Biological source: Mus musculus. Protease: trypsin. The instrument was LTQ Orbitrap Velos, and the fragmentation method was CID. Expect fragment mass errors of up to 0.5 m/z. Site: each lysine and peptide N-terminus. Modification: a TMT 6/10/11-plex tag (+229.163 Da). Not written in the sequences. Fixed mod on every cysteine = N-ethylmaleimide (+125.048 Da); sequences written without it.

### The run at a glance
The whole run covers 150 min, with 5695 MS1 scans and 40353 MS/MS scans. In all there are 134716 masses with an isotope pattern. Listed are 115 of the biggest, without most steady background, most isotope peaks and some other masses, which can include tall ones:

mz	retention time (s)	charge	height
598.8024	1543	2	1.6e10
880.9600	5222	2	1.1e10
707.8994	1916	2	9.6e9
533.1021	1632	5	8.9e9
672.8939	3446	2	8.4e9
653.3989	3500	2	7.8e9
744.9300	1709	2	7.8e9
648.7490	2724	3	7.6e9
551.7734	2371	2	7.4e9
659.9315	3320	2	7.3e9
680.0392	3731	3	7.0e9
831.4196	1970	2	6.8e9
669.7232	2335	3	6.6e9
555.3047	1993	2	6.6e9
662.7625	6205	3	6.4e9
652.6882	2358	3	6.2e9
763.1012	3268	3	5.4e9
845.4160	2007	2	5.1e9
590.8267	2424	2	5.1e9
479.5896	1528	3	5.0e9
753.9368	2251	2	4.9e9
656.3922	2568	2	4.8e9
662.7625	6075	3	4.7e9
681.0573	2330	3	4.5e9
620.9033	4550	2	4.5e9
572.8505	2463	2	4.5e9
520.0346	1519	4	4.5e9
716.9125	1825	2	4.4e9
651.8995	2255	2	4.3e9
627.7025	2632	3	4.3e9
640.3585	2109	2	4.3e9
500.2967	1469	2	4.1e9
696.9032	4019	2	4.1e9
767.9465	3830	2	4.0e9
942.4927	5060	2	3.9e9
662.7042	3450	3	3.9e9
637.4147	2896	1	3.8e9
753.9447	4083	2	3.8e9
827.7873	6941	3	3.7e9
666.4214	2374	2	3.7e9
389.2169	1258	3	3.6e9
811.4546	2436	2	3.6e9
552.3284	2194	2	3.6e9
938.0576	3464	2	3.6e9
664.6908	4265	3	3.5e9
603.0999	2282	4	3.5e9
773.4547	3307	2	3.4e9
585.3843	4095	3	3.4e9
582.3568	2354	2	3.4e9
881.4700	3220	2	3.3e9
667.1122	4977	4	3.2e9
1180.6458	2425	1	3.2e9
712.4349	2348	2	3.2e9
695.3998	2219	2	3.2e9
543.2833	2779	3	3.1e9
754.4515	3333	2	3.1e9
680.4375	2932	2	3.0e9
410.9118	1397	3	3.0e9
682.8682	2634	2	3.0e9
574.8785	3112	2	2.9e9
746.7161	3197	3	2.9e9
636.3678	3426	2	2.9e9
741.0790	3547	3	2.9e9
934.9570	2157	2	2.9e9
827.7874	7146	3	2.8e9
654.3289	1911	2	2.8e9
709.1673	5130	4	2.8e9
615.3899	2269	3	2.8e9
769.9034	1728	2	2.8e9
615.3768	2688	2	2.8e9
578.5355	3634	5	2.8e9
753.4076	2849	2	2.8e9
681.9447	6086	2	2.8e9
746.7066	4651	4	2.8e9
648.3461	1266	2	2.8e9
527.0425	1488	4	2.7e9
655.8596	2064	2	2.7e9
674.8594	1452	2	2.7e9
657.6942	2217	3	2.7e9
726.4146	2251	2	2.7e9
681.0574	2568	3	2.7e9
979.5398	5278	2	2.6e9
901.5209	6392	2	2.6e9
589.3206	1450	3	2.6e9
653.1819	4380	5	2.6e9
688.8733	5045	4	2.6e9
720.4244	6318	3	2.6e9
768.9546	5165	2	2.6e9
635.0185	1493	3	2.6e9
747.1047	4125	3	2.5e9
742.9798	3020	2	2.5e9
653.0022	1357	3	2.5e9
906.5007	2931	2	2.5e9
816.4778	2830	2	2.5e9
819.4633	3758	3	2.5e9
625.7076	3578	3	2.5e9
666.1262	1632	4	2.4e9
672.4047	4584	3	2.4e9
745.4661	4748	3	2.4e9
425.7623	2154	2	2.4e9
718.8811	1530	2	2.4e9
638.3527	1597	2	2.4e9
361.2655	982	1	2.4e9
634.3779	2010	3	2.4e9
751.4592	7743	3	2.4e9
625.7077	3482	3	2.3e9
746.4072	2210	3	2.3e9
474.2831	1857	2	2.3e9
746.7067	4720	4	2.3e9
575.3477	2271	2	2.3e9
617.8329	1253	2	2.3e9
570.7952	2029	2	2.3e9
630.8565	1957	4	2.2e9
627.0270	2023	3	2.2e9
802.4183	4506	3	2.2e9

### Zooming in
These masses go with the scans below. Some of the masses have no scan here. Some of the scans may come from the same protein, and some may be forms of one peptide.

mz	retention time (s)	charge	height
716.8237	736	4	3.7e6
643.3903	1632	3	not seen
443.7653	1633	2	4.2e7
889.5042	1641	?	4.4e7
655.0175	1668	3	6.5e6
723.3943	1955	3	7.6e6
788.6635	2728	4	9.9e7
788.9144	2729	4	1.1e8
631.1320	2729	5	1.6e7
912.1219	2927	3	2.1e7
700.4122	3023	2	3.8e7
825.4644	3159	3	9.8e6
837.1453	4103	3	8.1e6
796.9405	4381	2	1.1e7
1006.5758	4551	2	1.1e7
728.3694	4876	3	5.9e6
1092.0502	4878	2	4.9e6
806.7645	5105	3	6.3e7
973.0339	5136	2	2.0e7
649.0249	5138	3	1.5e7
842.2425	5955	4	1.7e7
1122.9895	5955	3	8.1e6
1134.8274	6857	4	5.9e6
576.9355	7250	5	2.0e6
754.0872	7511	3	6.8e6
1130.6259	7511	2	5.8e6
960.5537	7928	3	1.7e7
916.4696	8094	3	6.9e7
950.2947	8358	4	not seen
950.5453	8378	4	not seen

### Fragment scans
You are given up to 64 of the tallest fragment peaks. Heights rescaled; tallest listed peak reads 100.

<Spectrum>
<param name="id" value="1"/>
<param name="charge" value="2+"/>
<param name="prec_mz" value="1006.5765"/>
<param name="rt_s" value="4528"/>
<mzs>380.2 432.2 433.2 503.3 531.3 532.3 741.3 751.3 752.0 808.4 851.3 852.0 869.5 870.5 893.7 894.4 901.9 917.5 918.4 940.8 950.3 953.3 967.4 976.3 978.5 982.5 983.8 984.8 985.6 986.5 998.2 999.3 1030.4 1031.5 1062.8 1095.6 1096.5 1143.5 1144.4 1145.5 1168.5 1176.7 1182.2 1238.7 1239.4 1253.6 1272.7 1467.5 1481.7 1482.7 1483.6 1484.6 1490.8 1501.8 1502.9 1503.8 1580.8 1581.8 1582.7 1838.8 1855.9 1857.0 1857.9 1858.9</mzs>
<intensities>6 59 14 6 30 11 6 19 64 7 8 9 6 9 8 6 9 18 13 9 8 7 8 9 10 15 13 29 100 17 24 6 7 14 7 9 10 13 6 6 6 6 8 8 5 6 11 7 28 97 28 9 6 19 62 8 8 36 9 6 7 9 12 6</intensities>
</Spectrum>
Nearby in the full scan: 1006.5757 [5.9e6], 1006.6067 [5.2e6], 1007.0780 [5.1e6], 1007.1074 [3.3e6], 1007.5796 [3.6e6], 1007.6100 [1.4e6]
Possible identities:
  SDVPIQLLSATNQIQR 0.99
Source protein: Rho guanine nucleotide exchange factor 18 (Arhgef18, Q6P9R4)
Peak annotations:
917.5: y8
1030.4: y9
1143.5: y10
1481.7: y13
1580.8: y14
432.2: b2
531.3: b3
869.5: b6
982.5: b7
1095.6: b8
851.3: b6-H2O
503.3: a3
433.2: b2 M+1
532.3: b3 M+1
918.4: y8 M+1
1144.4: y10 M+1

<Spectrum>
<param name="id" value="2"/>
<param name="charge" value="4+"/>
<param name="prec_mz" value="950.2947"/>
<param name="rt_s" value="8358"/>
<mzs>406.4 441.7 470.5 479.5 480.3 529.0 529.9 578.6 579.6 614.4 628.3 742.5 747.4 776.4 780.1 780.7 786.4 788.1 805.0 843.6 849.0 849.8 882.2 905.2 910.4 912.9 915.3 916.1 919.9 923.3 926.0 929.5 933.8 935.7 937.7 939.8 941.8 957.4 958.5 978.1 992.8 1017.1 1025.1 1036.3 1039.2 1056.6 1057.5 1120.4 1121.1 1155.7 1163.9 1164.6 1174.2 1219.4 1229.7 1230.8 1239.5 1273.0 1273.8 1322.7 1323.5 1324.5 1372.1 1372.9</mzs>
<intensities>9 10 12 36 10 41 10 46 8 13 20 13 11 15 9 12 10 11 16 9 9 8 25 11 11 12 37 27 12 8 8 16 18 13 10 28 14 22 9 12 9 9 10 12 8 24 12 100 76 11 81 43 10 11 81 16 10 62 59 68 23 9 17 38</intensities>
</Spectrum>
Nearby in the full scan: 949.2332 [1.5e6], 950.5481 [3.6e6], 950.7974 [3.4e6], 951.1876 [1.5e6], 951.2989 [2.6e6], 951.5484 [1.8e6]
Possible identities:
  ISALQSAGVVVSMSPAQLGTTIYKEFEKR 0.90
Source protein: Succinate--CoA ligase [ADP/GDP-forming] subunit alpha, mitochondrial (Suclg1, Q9WUM5)
Peak annotations:
937.7: y5
1036.3: y13++
1120.4: y15++
747.4: y15+++
1163.9: y16++
776.4: y16+++
1229.7: y17++
1273.0: y18++
849.0: y18+++
1322.7: y19++
1372.1: y20++
614.4: b4
742.5: b5
957.4: b8
479.5: b8++
1056.6: b9
529.0: b9++
1155.7: b10
578.6: b10++
780.7: b14++
958.5: b8 M+1
1057.5: b9 M+1

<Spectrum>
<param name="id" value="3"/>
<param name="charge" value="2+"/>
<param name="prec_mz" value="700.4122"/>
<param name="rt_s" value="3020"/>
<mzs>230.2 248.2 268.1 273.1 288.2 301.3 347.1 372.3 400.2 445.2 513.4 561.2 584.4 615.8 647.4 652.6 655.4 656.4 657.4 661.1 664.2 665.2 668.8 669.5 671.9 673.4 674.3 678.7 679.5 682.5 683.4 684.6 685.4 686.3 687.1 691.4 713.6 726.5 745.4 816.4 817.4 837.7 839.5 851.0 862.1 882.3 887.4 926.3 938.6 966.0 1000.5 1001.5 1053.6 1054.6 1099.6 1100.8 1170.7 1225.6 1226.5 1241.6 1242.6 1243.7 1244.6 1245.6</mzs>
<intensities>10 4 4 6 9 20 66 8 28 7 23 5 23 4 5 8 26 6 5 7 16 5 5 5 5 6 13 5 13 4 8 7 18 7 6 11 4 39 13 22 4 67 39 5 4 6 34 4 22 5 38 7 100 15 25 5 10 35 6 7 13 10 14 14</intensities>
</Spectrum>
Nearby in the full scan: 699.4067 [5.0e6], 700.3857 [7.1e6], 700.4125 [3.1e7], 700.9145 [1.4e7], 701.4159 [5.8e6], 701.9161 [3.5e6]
Possible identities:
  AVLAAAIVDGDR 0.99
Source protein: Serine/threonine-protein kinase MRCK beta (Cdc42bpb, Q7TT50)
Peak annotations:
347.1: y3
561.2: y5
674.3: y6
745.4: y7
816.4: y8
887.4: y9
1000.5: y10
1099.6: y11
301.3: b1
400.2: b2
513.4: b3
584.4: b4
655.4: b5
726.5: b6
839.5: b7
938.6: b8
1053.6: b9
1225.6: b11
445.2: y4-NH3
372.3: a2
691.4: parent-H2O++
817.4: y8 M+1
1001.5: y10 M+1
1054.6: b9 M+1
1226.5: b11 M+1

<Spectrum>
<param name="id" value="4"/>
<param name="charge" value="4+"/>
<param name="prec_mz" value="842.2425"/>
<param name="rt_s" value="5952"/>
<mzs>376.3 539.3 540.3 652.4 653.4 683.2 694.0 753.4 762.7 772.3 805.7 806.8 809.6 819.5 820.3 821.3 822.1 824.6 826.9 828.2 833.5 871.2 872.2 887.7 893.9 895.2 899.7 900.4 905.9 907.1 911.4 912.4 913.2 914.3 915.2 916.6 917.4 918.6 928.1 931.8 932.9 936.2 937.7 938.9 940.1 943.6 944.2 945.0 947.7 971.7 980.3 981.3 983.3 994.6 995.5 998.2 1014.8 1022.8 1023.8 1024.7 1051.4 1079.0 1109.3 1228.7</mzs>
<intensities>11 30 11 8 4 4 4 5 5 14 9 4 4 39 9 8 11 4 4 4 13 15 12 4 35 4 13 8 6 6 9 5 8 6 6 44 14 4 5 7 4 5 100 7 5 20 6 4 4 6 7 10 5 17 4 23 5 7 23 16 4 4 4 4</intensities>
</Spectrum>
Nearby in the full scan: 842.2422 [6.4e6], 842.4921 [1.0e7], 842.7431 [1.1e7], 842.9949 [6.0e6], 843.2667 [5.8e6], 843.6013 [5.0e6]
Possible identities:
  EKISALQSAGVVVSMSPAQLGTTIYK 0.99
Source protein: Succinate--CoA ligase [ADP/GDP-forming] subunit alpha, mitochondrial (Suclg1, Q9WUM5)
Peak annotations:
376.3: y1
539.3: y2
652.4: y3
753.4: y4
911.4: y6
916.6: b4
1228.7: b7
694.0: b9++
772.3: b11++
871.2: b13++
980.3: b15++
1023.8: b16++
540.3: y2 M+1
653.4: y3 M+1
912.4: y6 M+1

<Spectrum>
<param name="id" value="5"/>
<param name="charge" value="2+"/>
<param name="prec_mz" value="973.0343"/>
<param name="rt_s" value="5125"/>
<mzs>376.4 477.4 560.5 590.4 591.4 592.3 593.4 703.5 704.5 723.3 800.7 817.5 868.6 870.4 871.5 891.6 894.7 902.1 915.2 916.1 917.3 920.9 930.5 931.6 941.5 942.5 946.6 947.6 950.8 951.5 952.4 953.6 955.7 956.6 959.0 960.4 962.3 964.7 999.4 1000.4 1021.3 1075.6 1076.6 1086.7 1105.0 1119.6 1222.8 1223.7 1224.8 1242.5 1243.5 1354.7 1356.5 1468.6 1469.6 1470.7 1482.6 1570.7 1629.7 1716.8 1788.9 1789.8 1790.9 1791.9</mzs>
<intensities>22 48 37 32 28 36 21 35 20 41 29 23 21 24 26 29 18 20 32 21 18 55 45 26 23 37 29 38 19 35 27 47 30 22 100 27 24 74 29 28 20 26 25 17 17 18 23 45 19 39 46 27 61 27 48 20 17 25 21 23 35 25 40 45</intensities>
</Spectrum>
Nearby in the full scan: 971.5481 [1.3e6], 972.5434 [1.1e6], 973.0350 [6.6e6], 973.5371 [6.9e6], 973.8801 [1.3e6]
Possible identities:
  SFQMFENEIITK 0.99
Source protein: Dedicator of cytokinesis protein 1 (Dock1, Q8BUR4)
Peak annotations:
376.4: y1
477.4: y2
590.4: y3
703.5: y4
946.6: y6
1075.6: y7
1222.8: y8
592.3: b3
723.3: b4
870.4: b5
999.4: b6
1242.5: b8
1468.6: b10
704.5: y4 M+1

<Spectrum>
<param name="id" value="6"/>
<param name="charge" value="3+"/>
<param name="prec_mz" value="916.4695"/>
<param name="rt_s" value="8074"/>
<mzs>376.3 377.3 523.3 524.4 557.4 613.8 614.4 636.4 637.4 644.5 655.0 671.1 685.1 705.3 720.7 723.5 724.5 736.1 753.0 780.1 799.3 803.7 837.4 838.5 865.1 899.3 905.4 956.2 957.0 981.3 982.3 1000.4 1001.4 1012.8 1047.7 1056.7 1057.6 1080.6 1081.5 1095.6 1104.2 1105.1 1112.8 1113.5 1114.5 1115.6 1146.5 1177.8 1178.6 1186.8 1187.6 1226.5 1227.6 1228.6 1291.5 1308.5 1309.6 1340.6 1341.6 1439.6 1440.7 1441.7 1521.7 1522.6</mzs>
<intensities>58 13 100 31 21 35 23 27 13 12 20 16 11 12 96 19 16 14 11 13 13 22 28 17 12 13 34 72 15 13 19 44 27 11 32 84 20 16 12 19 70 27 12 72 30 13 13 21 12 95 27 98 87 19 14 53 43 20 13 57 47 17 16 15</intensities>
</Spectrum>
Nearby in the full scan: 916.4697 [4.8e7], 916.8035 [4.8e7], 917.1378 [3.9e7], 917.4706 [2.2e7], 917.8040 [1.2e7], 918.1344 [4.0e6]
Possible identities:
  GQCDLELINVCNENSLFK 0.99
Source protein: Clathrin heavy chain 1 (Cltc, Q68FD5)
Peak annotations:
376.3: y1
523.3: y2
636.4: y3
723.5: y4
837.4: y5
1080.6: y7
1308.5: y8
655.0: y8++
1521.7: y10
1000.4: b6
1113.5: b7
557.4: b7++
1226.5: b8
613.8: b8++
1340.6: b9
671.1: b9++
1439.6: b10
720.7: b10++
956.2: b13++
1012.8: b14++
1056.7: b15++
1112.8: b16++
1186.8: b17++
1291.5: y8-NH3
982.3: b6-H2O
1104.2: b16-H2O++
377.3: y1 M+1
524.4: y2 M+1
637.4: y3 M+1
838.5: y5 M+1
1001.4: b6 M+1
1081.5: y7 M+1
1114.5: b7 M+1
1227.6: b8 M+1
1309.6: y8 M+1
1341.6: b9 M+1
1440.7: b10 M+1
1522.6: y10 M+1

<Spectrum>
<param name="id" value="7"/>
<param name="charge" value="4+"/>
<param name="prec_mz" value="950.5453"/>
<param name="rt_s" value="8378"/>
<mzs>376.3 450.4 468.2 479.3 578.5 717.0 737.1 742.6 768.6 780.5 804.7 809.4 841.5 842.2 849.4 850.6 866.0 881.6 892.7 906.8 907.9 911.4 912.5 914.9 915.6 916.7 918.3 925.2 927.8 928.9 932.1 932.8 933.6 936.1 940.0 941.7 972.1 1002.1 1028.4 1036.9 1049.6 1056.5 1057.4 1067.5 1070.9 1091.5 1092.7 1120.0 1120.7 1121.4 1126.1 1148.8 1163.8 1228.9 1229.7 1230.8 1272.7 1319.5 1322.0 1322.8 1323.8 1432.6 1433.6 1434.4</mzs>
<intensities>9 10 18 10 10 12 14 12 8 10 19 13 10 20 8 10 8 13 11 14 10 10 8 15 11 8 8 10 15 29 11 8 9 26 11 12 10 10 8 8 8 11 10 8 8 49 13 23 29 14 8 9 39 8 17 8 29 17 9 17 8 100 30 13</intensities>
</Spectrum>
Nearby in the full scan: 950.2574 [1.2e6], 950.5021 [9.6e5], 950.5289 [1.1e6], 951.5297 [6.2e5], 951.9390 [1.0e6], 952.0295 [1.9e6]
Possible identities:
  ISALQSAGVVVSMSPAQLGTTIYKEFEKR via the M+1 peak 0.70
  ISALQSAGVVVSMSPAQ(+0.98)LGTTIYKEFEKR 0.15
Source protein: Succinate--CoA ligase [ADP/GDP-forming] subunit alpha, mitochondrial (Suclg1, Q9WUM5)
Peak annotations (best match):
915.6: y11++
972.1: y12++
1163.8: y16++
1272.7: y18++
742.6: b5
780.5: b14++
928.9: b17++

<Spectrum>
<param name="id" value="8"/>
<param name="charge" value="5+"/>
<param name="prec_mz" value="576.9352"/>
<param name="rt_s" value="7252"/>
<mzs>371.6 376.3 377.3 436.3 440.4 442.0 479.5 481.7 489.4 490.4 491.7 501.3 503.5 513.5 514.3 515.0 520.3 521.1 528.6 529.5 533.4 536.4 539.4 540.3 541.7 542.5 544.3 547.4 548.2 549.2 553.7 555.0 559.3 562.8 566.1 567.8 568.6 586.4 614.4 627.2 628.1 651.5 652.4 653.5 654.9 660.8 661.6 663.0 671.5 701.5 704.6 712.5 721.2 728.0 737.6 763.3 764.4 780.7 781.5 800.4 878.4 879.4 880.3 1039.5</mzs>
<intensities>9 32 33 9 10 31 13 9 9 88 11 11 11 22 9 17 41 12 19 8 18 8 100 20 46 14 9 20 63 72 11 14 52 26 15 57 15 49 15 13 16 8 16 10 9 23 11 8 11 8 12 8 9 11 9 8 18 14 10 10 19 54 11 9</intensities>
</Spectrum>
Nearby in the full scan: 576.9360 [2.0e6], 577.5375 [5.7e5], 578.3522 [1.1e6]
Possible identities:
  ISALQSAGVVVSMSPAQLGTTIYK via the M+1 peak 0.90
Source protein: Succinate--CoA ligase [ADP/GDP-forming] subunit alpha, mitochondrial (Suclg1, Q9WUM5)
Peak annotations:
376.3: y1
539.4: y2
652.4: y3
377.3: y4++
704.6: y11++
501.3: b3
614.4: b4
671.5: b12++
780.7: b14++
540.3: y2 M+1

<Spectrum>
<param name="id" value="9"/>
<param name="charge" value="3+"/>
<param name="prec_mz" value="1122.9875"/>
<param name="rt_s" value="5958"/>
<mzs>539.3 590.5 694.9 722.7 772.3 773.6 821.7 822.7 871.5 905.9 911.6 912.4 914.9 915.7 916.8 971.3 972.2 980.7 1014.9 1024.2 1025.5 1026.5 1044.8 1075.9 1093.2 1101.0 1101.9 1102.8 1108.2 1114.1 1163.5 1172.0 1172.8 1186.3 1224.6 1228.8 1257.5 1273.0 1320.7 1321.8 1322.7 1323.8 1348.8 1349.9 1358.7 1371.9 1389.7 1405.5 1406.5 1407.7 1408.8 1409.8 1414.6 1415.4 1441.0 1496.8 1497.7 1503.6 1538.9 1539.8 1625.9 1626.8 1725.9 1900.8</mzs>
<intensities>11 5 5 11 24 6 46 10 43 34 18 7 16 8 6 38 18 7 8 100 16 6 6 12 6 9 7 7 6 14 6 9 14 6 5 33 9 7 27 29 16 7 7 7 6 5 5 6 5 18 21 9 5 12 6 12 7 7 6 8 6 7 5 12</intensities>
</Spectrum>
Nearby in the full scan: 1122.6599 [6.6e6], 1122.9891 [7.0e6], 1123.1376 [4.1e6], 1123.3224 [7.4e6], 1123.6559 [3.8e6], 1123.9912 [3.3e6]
Against scan 4, the neutral mass is about 1.00 Da heavier. Shared peaks include that scan's b11++, b13++, b15++, b16++, y2 and y6.
Possible identities:
  EKISALQ(+0.98)SAGVVVSMSPAQLGTTIYK 0.80
  something unlisted 0.20
Source protein: Succinate--CoA ligase [ADP/GDP-forming] subunit alpha, mitochondrial (Suclg1, Q9WUM5), if the peptide is right
Peak annotations:
539.3: y2
911.6: y6
1320.7: y10
1407.7: y11
1538.9: y12
772.3: b11++
821.7: b12++
871.5: b13++
914.9: b14++
980.7: b15++
1024.2: b16++
1108.2: b18++
1172.0: b19++
1228.8: b20++
1257.5: b21++
1358.7: b23++
1414.6: b24++
1496.8: b25++
1389.7: y11-H2O
905.9: b14-H2O++

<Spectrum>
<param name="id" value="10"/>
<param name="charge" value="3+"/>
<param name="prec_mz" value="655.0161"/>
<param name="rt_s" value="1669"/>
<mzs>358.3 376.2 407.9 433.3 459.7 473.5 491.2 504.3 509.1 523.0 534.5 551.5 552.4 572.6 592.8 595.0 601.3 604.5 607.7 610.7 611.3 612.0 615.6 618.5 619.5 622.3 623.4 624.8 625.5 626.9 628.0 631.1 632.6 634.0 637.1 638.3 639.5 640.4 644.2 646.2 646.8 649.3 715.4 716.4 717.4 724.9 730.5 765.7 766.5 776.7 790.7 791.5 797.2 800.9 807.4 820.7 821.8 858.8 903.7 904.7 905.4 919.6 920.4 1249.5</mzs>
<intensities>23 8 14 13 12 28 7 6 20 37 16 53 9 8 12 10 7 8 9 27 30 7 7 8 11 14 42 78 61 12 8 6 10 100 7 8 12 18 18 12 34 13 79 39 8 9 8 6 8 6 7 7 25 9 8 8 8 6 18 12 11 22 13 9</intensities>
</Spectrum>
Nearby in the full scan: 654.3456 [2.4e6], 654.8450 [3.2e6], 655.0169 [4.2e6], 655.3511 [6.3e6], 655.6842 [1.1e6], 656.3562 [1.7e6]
Possible identities:
  TM(+15.99)AHAGMVGFPNAGK 0.75
  TMAHAGM(+15.99)VGFPNAGK 0.20
Source protein: Mitochondrial ribosome-associated GTPase 2 (Mtg2, A2AFK4)
Peak annotations (best match):
376.2: y1
433.3: y2
504.3: y3
618.5: y4
715.4: y5
919.6: y7
639.5: y11++
407.9: b6++
473.5: b7++
523.0: b8++
551.5: b9++
624.8: b10++
730.5: b12++
765.7: b13++
601.3: y4-NH3
358.3: y1-H2O or y5++
649.3: parent-H2O+++
716.4: y5 M+1
920.4: y7 M+1

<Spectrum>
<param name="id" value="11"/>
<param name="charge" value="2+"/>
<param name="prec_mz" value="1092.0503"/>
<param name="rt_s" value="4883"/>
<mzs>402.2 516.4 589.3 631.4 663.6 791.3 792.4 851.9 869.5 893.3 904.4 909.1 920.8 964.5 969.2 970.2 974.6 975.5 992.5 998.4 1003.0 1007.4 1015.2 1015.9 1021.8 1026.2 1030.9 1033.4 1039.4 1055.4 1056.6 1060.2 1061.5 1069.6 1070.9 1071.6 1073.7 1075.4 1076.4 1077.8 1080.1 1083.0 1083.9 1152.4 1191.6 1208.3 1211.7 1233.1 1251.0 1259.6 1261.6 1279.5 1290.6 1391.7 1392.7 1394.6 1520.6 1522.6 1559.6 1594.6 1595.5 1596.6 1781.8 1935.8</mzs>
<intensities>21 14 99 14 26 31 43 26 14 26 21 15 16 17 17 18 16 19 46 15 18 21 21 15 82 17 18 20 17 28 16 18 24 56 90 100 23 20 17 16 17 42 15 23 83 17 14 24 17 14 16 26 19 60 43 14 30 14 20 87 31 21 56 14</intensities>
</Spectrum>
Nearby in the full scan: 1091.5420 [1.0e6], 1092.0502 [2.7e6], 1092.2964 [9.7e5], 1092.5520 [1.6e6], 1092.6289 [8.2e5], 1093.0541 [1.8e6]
Possible identities:
  GDNFETVTWLSDSEVVR 0.99
Source protein: Acyl-coenzyme A thioesterase MBLAC2 (Mblac2, Q8BL86)
Peak annotations:
589.3: y5
791.3: y7
904.4: y8
1191.6: y10
1290.6: y11
1391.7: y12
1520.6: y13
1781.8: y15
402.2: b2
792.4: b5
893.3: b6
992.5: b7
1279.5: b9
1594.6: b12
975.5: b7-NH3
1075.4: b8-H2O
1261.6: b9-H2O
964.5: a7
1083.0: parent-H2O++
1595.5: b12 M+1

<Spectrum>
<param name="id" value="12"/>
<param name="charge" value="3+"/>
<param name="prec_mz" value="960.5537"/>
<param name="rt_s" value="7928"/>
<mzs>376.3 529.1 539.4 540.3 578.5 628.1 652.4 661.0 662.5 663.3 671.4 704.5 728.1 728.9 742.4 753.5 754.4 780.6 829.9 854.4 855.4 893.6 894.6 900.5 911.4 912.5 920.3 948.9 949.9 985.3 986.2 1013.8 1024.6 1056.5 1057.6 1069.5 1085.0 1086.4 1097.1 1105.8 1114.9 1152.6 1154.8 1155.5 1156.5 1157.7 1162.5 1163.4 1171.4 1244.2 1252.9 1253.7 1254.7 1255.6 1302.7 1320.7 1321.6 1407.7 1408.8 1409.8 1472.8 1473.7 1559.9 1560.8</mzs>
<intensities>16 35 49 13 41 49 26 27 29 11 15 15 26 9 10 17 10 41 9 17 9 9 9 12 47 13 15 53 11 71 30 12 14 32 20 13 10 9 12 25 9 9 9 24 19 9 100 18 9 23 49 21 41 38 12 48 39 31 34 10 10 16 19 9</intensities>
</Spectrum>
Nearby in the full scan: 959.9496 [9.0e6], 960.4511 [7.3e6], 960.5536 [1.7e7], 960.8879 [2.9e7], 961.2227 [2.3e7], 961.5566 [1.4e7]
Relative to scan 4, this peptide measures about 486.30 Da lighter. Recurring here: that scan's y1, y2, y3, y4 and y6. Shifted by that mass, divided by the ion's charge: that scan's b7 to 742.4 (b5 here), b16++ to 780.6 (b14++ here).
Possible identities:
  ISALQSAGVVVSMSPAQLGTTIYK 0.99
Source protein: Succinate--CoA ligase [ADP/GDP-forming] subunit alpha, mitochondrial (Suclg1, Q9WUM5)
Peak annotations:
376.3: y1
539.4: y2
652.4: y3
753.5: y4
854.4: y5
911.4: y6
1024.6: y7
1152.6: y8
1320.7: y10
661.0: y10++
1407.7: y11
704.5: y11++
1069.5: y19++
742.4: b5
900.5: b7
1056.5: b9
1155.5: b10
1254.7: b11
671.4: b12++
1472.8: b13
1559.9: b14
780.6: b14++
985.3: b18++
1013.8: b19++
1252.9: b23++
1302.7: y10-H2O
662.5: b12-H2O++
540.3: y2 M+1
754.4: y4 M+1
855.4: y5 M+1
1057.6: b9 M+1
1156.5: b10 M+1
1255.6: b11 M+1
1321.6: y10 M+1
1408.8: y11 M+1
1560.8: b14 M+1

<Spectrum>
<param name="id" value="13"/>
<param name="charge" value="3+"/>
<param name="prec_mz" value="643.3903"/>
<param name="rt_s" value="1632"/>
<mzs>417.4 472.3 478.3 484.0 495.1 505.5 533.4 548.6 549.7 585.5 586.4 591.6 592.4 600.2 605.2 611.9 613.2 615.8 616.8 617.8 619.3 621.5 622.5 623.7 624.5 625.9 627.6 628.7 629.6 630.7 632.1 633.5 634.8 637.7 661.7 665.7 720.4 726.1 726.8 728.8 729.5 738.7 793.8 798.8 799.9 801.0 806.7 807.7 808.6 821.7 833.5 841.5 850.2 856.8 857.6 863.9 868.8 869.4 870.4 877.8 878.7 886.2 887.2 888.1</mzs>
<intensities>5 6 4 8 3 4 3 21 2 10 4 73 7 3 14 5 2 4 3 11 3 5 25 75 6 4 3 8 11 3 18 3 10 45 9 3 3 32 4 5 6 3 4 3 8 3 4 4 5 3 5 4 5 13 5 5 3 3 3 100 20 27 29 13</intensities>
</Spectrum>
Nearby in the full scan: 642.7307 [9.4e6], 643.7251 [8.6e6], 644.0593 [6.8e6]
Possible identities:
  LEKHELIEFRR 0.99
Source protein: Clathrin heavy chain 1 (Cltc, Q68FD5)
Peak annotations:
478.3: y3
720.4: y5
833.5: y6
472.3: b2
548.6: b5++
605.2: b6++
661.7: b7++
726.1: b8++
799.9: b9++
877.8: b10++
585.5: b10+++
637.7: parent-H2O+++

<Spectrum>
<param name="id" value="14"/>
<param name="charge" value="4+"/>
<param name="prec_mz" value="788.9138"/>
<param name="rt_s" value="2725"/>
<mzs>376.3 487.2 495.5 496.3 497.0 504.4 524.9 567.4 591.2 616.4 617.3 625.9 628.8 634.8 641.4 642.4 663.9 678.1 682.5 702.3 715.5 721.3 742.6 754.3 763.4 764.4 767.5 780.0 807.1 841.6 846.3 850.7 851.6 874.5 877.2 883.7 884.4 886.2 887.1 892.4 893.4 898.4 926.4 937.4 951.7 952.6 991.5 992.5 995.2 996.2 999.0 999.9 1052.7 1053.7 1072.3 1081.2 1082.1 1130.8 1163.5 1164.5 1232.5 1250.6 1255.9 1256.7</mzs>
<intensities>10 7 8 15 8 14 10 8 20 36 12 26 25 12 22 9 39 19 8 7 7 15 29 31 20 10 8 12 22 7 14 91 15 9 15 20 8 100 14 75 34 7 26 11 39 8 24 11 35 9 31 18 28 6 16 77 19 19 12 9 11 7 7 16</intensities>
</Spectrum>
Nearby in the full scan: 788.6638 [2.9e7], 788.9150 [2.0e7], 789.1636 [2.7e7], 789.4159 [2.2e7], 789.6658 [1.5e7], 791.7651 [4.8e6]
Possible identities:
  ISADFEVGDSMASEEVKQEHQK via the M+1 peak 0.99
Source protein: Conserved oligomeric Golgi complex subunit 4 (Cog4, Q8R1U1)
Peak annotations:
376.3: y1
504.4: y2
641.4: y3
898.4: y5
678.1: y7++
742.6: y8++
807.1: y9++
850.7: y10++
886.2: y11++
591.2: y11+++
951.7: y12++
995.2: y13++
663.9: y13+++
1052.7: y14++
702.3: y14+++
1081.2: y15++
721.3: y15+++
1130.8: y16++
754.3: y16+++
846.3: y18+++
937.4: y21+++
616.4: b4
763.4: b5
892.4: b6
991.5: b7
1163.5: b9
1250.6: b10
926.4: b21+++
487.2: y2-NH3
874.5: b6-H2O
1232.5: b10-H2O
682.5: b11-H2O++
617.3: b4 M+1
642.4: y3 M+1
764.4: b5 M+1
893.4: b6 M+1
992.5: b7 M+1
1164.5: b9 M+1

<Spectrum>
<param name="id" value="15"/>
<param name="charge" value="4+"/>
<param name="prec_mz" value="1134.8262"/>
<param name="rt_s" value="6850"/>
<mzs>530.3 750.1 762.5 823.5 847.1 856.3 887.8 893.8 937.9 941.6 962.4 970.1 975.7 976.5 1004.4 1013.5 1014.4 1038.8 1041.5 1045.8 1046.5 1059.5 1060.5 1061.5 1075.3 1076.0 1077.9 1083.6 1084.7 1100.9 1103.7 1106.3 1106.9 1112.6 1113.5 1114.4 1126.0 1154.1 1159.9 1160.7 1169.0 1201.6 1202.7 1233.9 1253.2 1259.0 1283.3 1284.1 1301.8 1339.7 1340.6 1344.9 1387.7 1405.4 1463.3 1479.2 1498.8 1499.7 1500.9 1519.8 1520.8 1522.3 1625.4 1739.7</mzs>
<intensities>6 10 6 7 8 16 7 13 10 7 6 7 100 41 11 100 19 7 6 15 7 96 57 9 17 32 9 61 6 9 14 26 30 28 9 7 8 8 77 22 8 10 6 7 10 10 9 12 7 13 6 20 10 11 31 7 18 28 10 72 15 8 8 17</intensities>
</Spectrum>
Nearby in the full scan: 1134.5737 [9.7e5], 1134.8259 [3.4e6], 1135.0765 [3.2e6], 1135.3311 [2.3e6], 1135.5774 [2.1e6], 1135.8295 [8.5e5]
Possible identities:
  MISNPTNFNHVAHMGPGDGMQVLMDLPLSAAPTVQEEK via the M+1 peak 0.40
  MISN(+0.98)PTNFNHVAHMGPGDGMQVLMDLPLSAAPTVQEEK 0.20
  MISNPTNFN(+0.98)HVAHMGPGDGMQVLMDLPLSAAPTVQEEK 0.15
  MISNPTN(+0.98)FNHVAHMGPGDGMQVLMDLPLSAAPTVQEEK 0.15
Source protein: Serine/threonine-protein kinase MRCK beta (Cdc42bpb, Q7TT50)
Peak annotations (best match):
762.5: y4
962.4: y6
1059.5: y7
530.3: y7++
1201.6: y9
1498.8: y12
750.1: y12++
847.1: b13++
1076.0: b18++
1233.9: b21++
1283.3: b22++
1339.7: b23++
893.8: b23+++
1405.4: b24++
975.7: b25+++
1013.5: b26+++
1045.8: b27+++
1083.6: b28+++
1159.9: b31+++
1259.0: b34+++
1387.7: b37+++
1041.5: y7-H2O
1112.6: y8-H2O or b29+++
1060.5: y7 M+1
1202.7: y9 M+1

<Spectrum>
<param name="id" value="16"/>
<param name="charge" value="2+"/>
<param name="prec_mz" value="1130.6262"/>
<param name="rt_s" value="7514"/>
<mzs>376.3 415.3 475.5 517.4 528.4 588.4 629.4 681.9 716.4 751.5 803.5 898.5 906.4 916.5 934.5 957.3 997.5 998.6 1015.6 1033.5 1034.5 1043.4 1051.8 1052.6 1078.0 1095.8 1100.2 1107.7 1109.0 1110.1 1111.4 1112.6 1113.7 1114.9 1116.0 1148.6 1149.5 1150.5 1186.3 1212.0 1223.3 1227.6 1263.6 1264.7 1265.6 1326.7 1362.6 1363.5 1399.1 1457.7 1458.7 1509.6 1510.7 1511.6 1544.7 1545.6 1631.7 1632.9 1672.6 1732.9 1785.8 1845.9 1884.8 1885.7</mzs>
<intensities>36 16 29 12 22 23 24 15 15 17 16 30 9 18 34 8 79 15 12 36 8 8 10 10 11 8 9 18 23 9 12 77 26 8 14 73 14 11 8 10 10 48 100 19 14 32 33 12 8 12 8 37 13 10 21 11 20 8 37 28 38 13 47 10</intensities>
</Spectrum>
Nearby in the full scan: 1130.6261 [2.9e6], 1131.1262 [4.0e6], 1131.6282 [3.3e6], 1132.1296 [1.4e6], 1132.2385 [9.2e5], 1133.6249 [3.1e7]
Possible identities:
  GQLTSSMVDDVFYIVK 0.99
Source protein: Conserved oligomeric Golgi complex subunit 4 (Cog4, Q8R1U1)
Peak annotations:
376.3: y1
475.5: y2
588.4: y3
751.5: y4
898.5: y5
997.5: y6
1112.6: y7
1227.6: y8
1326.7: y9
1457.7: y10
1544.7: y11
1631.7: y12
1732.9: y13
1845.9: y14
415.3: b2
528.4: b3
629.4: b4
716.4: b5
803.5: b6
934.5: b7
1033.5: b8
1148.6: b9
1263.6: b10
1362.6: b11
1509.6: b12
1672.6: b13
1785.8: b14
1884.8: b15
1095.8: y7-NH3
916.5: b7-H2O
1015.6: b8-H2O
906.4: a7
998.6: y6 M+1
1034.5: b8 M+1
1113.7: y7 M+1
1149.5: b9 M+1
1264.7: b10 M+1
1363.5: b11 M+1
1458.7: y10 M+1
1510.7: b12 M+1
1545.6: y11 M+1
1632.9: y12 M+1
1885.7: b15 M+1

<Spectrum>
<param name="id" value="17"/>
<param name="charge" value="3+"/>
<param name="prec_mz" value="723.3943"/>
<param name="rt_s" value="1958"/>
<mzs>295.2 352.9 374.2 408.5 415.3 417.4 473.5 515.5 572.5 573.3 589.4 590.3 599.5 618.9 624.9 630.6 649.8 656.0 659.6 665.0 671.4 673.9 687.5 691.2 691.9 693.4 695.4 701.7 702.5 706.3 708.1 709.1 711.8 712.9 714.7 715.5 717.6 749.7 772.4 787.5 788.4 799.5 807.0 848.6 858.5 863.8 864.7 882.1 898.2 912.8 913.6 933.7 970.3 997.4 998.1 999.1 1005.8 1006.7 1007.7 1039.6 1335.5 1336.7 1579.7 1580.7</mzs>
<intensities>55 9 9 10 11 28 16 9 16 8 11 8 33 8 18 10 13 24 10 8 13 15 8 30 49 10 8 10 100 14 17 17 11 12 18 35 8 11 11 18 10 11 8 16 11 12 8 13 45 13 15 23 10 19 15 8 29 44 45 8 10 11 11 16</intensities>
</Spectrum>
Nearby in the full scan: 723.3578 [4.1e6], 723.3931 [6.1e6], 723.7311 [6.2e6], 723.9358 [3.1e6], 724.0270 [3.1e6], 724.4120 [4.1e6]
Possible identities:
  NVEVTVSVYDEDGKR 0.99
Source protein: Dedicator of cytokinesis protein 1 (Dock1, Q8BUR4)
Peak annotations:
589.4: y3
295.2: y3++
352.9: y4++
417.4: y5++
649.8: y9++
749.7: y11++
863.8: y13++
671.4: b4
772.4: b5
1335.5: b10
1579.7: b12
997.4: b14++
687.5: y4-NH3
1039.6: b8-H2O
659.6: b10-H2O++
415.3: a2
572.5: b3 or y3-NH3
717.6: parent-H2O+++

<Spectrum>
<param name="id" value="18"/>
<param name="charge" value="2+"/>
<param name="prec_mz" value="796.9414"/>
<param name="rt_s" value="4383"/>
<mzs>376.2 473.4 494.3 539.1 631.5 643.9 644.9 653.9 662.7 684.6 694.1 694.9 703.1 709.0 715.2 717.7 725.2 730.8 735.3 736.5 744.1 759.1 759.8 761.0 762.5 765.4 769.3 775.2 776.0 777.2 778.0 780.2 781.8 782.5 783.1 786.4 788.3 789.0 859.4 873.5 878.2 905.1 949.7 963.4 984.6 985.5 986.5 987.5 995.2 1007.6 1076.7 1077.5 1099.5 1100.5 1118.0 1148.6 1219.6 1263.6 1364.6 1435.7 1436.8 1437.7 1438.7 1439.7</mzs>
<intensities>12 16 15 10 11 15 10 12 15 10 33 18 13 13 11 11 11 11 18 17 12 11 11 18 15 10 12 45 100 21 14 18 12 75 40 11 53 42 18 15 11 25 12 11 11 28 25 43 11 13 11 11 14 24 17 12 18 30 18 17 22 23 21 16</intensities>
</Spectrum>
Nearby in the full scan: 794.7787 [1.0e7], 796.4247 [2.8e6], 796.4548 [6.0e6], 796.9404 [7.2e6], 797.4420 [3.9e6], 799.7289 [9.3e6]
Possible identities:
  TYIQCIAAISR 0.90
Source protein: Cullin-associated NEDD8-dissociated protein 1 (Cand1, Q6ZQ38)
Peak annotations:
1099.5: y9
494.3: b2
735.3: b4
963.4: b5
1076.7: b6
788.3: parent-H2O++

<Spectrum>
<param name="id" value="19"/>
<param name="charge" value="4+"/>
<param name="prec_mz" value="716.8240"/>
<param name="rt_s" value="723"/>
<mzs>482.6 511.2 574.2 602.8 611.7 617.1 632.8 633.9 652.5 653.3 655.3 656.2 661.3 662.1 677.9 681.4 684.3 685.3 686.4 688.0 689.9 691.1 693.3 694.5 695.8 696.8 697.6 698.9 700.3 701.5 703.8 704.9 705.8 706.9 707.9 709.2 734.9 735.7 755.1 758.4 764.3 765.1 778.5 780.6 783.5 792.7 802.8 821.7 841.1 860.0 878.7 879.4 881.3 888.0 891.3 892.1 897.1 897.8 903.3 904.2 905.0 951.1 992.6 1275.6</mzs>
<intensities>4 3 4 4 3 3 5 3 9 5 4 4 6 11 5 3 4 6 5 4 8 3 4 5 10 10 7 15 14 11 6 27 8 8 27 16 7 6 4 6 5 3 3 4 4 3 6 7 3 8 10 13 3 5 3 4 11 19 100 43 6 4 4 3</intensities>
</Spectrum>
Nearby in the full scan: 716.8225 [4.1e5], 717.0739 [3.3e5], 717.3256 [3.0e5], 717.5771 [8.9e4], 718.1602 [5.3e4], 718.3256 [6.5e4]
Possible identities: not identified

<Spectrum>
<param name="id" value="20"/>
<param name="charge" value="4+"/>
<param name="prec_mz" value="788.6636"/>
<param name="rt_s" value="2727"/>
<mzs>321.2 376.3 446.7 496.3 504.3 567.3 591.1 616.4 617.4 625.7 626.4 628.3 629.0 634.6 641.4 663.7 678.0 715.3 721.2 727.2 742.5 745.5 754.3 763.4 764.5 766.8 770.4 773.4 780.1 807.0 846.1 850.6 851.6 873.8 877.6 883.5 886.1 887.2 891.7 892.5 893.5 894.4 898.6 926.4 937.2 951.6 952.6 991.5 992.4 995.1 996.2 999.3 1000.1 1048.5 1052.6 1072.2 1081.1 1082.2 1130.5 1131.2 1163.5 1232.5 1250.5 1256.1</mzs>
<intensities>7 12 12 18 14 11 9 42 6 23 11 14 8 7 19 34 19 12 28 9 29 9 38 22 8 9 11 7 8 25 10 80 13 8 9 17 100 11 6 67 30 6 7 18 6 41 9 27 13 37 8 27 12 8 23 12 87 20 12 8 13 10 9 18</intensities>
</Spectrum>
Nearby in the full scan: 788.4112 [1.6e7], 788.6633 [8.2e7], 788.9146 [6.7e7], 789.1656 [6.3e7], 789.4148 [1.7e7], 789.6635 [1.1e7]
Possible identities:
  ISADFEVGDSMASEEVKQEHQK 0.99
Source protein: Conserved oligomeric Golgi complex subunit 4 (Cog4, Q8R1U1)
Peak annotations:
376.3: y1
504.3: y2
641.4: y3
321.2: y3++
770.4: y4
898.6: y5
678.0: y7++
742.5: y8++
807.0: y9++
850.6: y10++
886.1: y11++
951.6: y12++
995.1: y13++
663.7: y13+++
1052.6: y14++
1081.1: y15++
1130.5: y16++
754.3: y16+++
937.2: y21+++
616.4: b4
763.4: b5
892.5: b6
991.5: b7
1048.5: b8
1163.5: b9
1250.5: b10
1256.1: b19++
1072.2: y15-H2O++
745.5: b5-H2O
617.4: b4 M+1
764.5: b5 M+1
893.5: b6 M+1
992.4: b7 M+1

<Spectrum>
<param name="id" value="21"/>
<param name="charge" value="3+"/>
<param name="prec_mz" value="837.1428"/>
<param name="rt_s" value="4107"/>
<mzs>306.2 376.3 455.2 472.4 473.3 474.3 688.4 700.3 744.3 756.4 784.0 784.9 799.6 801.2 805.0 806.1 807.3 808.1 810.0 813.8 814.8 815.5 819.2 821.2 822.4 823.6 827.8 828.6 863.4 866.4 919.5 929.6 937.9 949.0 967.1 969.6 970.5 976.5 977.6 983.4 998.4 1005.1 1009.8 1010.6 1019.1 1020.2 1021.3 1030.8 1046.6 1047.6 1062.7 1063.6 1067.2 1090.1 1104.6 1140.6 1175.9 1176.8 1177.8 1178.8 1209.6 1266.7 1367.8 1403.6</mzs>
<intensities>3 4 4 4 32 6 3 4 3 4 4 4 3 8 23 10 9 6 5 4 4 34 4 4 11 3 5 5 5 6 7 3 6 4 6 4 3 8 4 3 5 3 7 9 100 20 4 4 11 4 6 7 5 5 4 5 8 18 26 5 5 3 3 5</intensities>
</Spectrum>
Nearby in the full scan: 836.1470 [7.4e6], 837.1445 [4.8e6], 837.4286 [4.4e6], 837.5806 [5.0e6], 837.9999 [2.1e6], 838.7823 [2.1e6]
Possible identities:
  TSPGQYIQCFTVKPK 0.99
Source protein: Dedicator of cytokinesis protein 1 (Dock1, Q8BUR4)
Peak annotations:
376.3: y1
473.3: y2
929.6: y4
1030.8: y5
1177.8: y6
969.6: y11++
1046.6: y13++
1090.1: y14++
700.3: b5
863.4: b6
976.5: b7
1104.6: b8
1019.1: b13++
474.3: y2 M+1
977.6: b7 M+1
1178.8: y6 M+1

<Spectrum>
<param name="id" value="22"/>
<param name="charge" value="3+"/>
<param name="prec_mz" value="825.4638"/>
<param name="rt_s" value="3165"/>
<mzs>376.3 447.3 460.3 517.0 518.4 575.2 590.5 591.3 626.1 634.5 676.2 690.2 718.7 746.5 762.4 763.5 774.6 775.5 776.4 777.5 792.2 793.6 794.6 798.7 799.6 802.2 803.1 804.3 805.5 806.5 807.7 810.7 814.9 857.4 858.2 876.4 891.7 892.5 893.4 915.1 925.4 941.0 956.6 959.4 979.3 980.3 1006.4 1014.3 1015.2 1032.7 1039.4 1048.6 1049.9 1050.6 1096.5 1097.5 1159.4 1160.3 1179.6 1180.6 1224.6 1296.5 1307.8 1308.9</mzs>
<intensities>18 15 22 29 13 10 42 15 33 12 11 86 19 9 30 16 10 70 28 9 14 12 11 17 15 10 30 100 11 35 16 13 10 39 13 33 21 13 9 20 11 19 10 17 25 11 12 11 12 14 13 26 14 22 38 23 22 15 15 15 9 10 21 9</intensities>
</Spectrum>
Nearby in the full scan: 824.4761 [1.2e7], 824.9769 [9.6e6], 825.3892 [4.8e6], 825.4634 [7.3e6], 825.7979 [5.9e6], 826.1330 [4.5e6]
Possible identities:
  KFNALFAQGNYS(+27.99)EAAK 0.90
Source protein: Clathrin heavy chain 1 (Cltc, Q68FD5)
Peak annotations:
376.3: y1
447.3: y2
518.4: y3
762.4: y5
925.4: y6
1039.4: y7
1096.5: y8
1224.6: y9
460.3: b4++
1032.7: b5
517.0: b5++
1179.6: b6
590.5: b6++
626.1: b7++
690.2: b8++
718.7: b9++
775.5: b10++
857.4: b11++
979.3: b13++
763.5: y5 M+1
1097.5: y8 M+1

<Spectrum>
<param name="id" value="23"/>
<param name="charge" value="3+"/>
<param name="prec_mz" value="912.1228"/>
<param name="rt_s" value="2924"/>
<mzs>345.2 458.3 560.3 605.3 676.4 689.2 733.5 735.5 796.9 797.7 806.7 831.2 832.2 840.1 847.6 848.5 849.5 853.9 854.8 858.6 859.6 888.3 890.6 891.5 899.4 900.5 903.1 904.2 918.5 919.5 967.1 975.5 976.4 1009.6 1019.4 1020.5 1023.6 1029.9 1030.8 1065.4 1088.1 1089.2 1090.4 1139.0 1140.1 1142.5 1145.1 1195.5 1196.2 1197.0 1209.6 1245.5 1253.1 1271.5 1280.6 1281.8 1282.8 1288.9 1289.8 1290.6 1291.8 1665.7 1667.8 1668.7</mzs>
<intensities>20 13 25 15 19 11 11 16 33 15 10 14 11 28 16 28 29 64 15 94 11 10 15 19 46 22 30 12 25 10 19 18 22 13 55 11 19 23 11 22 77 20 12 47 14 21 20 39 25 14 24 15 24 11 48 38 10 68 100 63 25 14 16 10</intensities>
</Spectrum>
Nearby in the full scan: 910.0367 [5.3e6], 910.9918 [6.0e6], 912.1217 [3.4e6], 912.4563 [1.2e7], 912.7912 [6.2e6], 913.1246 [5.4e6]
Possible identities:
  DIFAMD(-18.01)DKSENEPIENEAAR 0.60
  DIFAMDD(-18.01)KSENEPIENEAAR 0.25
  something unlisted 0.15
Source protein: Succinate--CoA ligase [GDP-forming] subunit beta, mitochondrial (Suclg2, Q9Z2I8)
Peak annotations (best match):
560.3: y5
899.4: y8
1142.5: y10
1271.5: y11
858.6: y13++
1029.9: y16++
1065.4: y17++
1139.0: y18++
1195.5: y19++
345.2: b1
458.3: b2
605.3: b3
676.4: b4
1019.4: b7
796.9: b10++
853.9: b11++
918.5: b12++
967.1: b13++
1023.6: b14++
1088.1: b15++
1145.1: b16++
1209.6: b17++
1245.5: b18++
1280.6: b19++
849.5: y13-H2O++
689.2: y6 or b8++
900.5: y8 M+1
1020.5: b7 M+1

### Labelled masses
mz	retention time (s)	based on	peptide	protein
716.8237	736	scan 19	not assigned	-
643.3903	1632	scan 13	LEKHELIEFRR	Cltc
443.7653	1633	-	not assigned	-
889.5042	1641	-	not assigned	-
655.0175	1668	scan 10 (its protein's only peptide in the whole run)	TM(+15.99)AHAGMVGFPNAGK (site uncertain)	Mtg2 (rests on one peptide)
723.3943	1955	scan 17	NVEVTVSVYDEDGKR	Dock1
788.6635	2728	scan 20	ISADFEVGDSMASEEVKQEHQK	Cog4
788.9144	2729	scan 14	ISADFEVGDSMASEEVKQEHQK via the M+1 peak	Cog4
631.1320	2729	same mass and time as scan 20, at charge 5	ISADFEVGDSMASEEVKQEHQK	Cog4
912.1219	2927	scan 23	DIFAMD(-18.01)DKSENEPIENEAAR (site uncertain)	Suclg2
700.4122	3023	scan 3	AVLAAAIVDGDR	Cdc42bpb
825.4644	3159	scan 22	KFNALFAQGNYS(+27.99)EAAK	Cltc
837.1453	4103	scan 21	TSPGQYIQCFTVKPK	Dock1
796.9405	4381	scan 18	TYIQCIAAISR	Cand1
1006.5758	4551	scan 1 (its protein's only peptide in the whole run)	SDVPIQLLSATNQIQR	Arhgef18 (rests on one peptide)
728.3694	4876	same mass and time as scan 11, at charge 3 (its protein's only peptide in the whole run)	GDNFETVTWLSDSEVVR	Mblac2 (rests on one peptide)
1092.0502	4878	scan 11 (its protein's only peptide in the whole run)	GDNFETVTWLSDSEVVR	Mblac2 (rests on one peptide)
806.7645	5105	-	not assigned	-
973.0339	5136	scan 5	SFQMFENEIITK	Dock1
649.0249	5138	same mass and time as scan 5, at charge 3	SFQMFENEIITK	Dock1
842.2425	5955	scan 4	EKISALQSAGVVVSMSPAQLGTTIYK	Suclg1
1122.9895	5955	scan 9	EKISALQ(+0.98)SAGVVVSMSPAQLGTTIYK (uncertain)	Suclg1, if the peptide is right
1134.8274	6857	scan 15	MISNPTNFNHVAHMGPGDGMQVLMDLPLSAAPTVQEEK via the M+1 peak (uncertain)	Cdc42bpb
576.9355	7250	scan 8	ISALQSAGVVVSMSPAQLGTTIYK via the M+1 peak	Suclg1
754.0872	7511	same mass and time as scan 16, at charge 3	GQLTSSMVDDVFYIVK	Cog4
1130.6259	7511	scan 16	GQLTSSMVDDVFYIVK	Cog4
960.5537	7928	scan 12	ISALQSAGVVVSMSPAQLGTTIYK	Suclg1
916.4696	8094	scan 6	GQCDLELINVCNENSLFK	Cltc
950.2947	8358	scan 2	ISALQSAGVVVSMSPAQLGTTIYKEFEKR	Suclg1
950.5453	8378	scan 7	ISALQSAGVVVSMSPAQLGTTIYKEFEKR via the M+1 peak (uncertain)	Suclg1

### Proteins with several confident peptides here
- Scans 2, 4, 7, 8 and 12: 3 peptides of Succinate--CoA ligase [ADP/GDP-forming] subunit alpha, mitochondrial (Suclg1, Q9WUM5). These scans cover residues 313-343 of its 346 residues. Scan 9 may belong here too.
- Scans 3 and 15: 2 peptides of Serine/threonine-protein kinase MRCK beta (Cdc42bpb, Q7TT50). These scans cover residues 1243-1254 and 1584-1621 of its 1713 residues.
- Scans 5, 17 and 21: 3 peptides of Dedicator of cytokinesis protein 1 (Dock1, Q8BUR4). These scans cover residues 447-461, 1120-1131 and 1396-1410 of its 1865 residues.
- Scans 6, 13 and 22: 3 peptides of Clathrin heavy chain 1 (Cltc, Q68FD5). These scans cover residues 367-382, 924-941 and 1499-1509 of its 1675 residues.
- Scans 14, 16 and 20: 2 peptides of Conserved oligomeric Golgi complex subunit 4 (Cog4, Q8R1U1). These scans cover residues 377-398 and 444-459 of its 785 residues.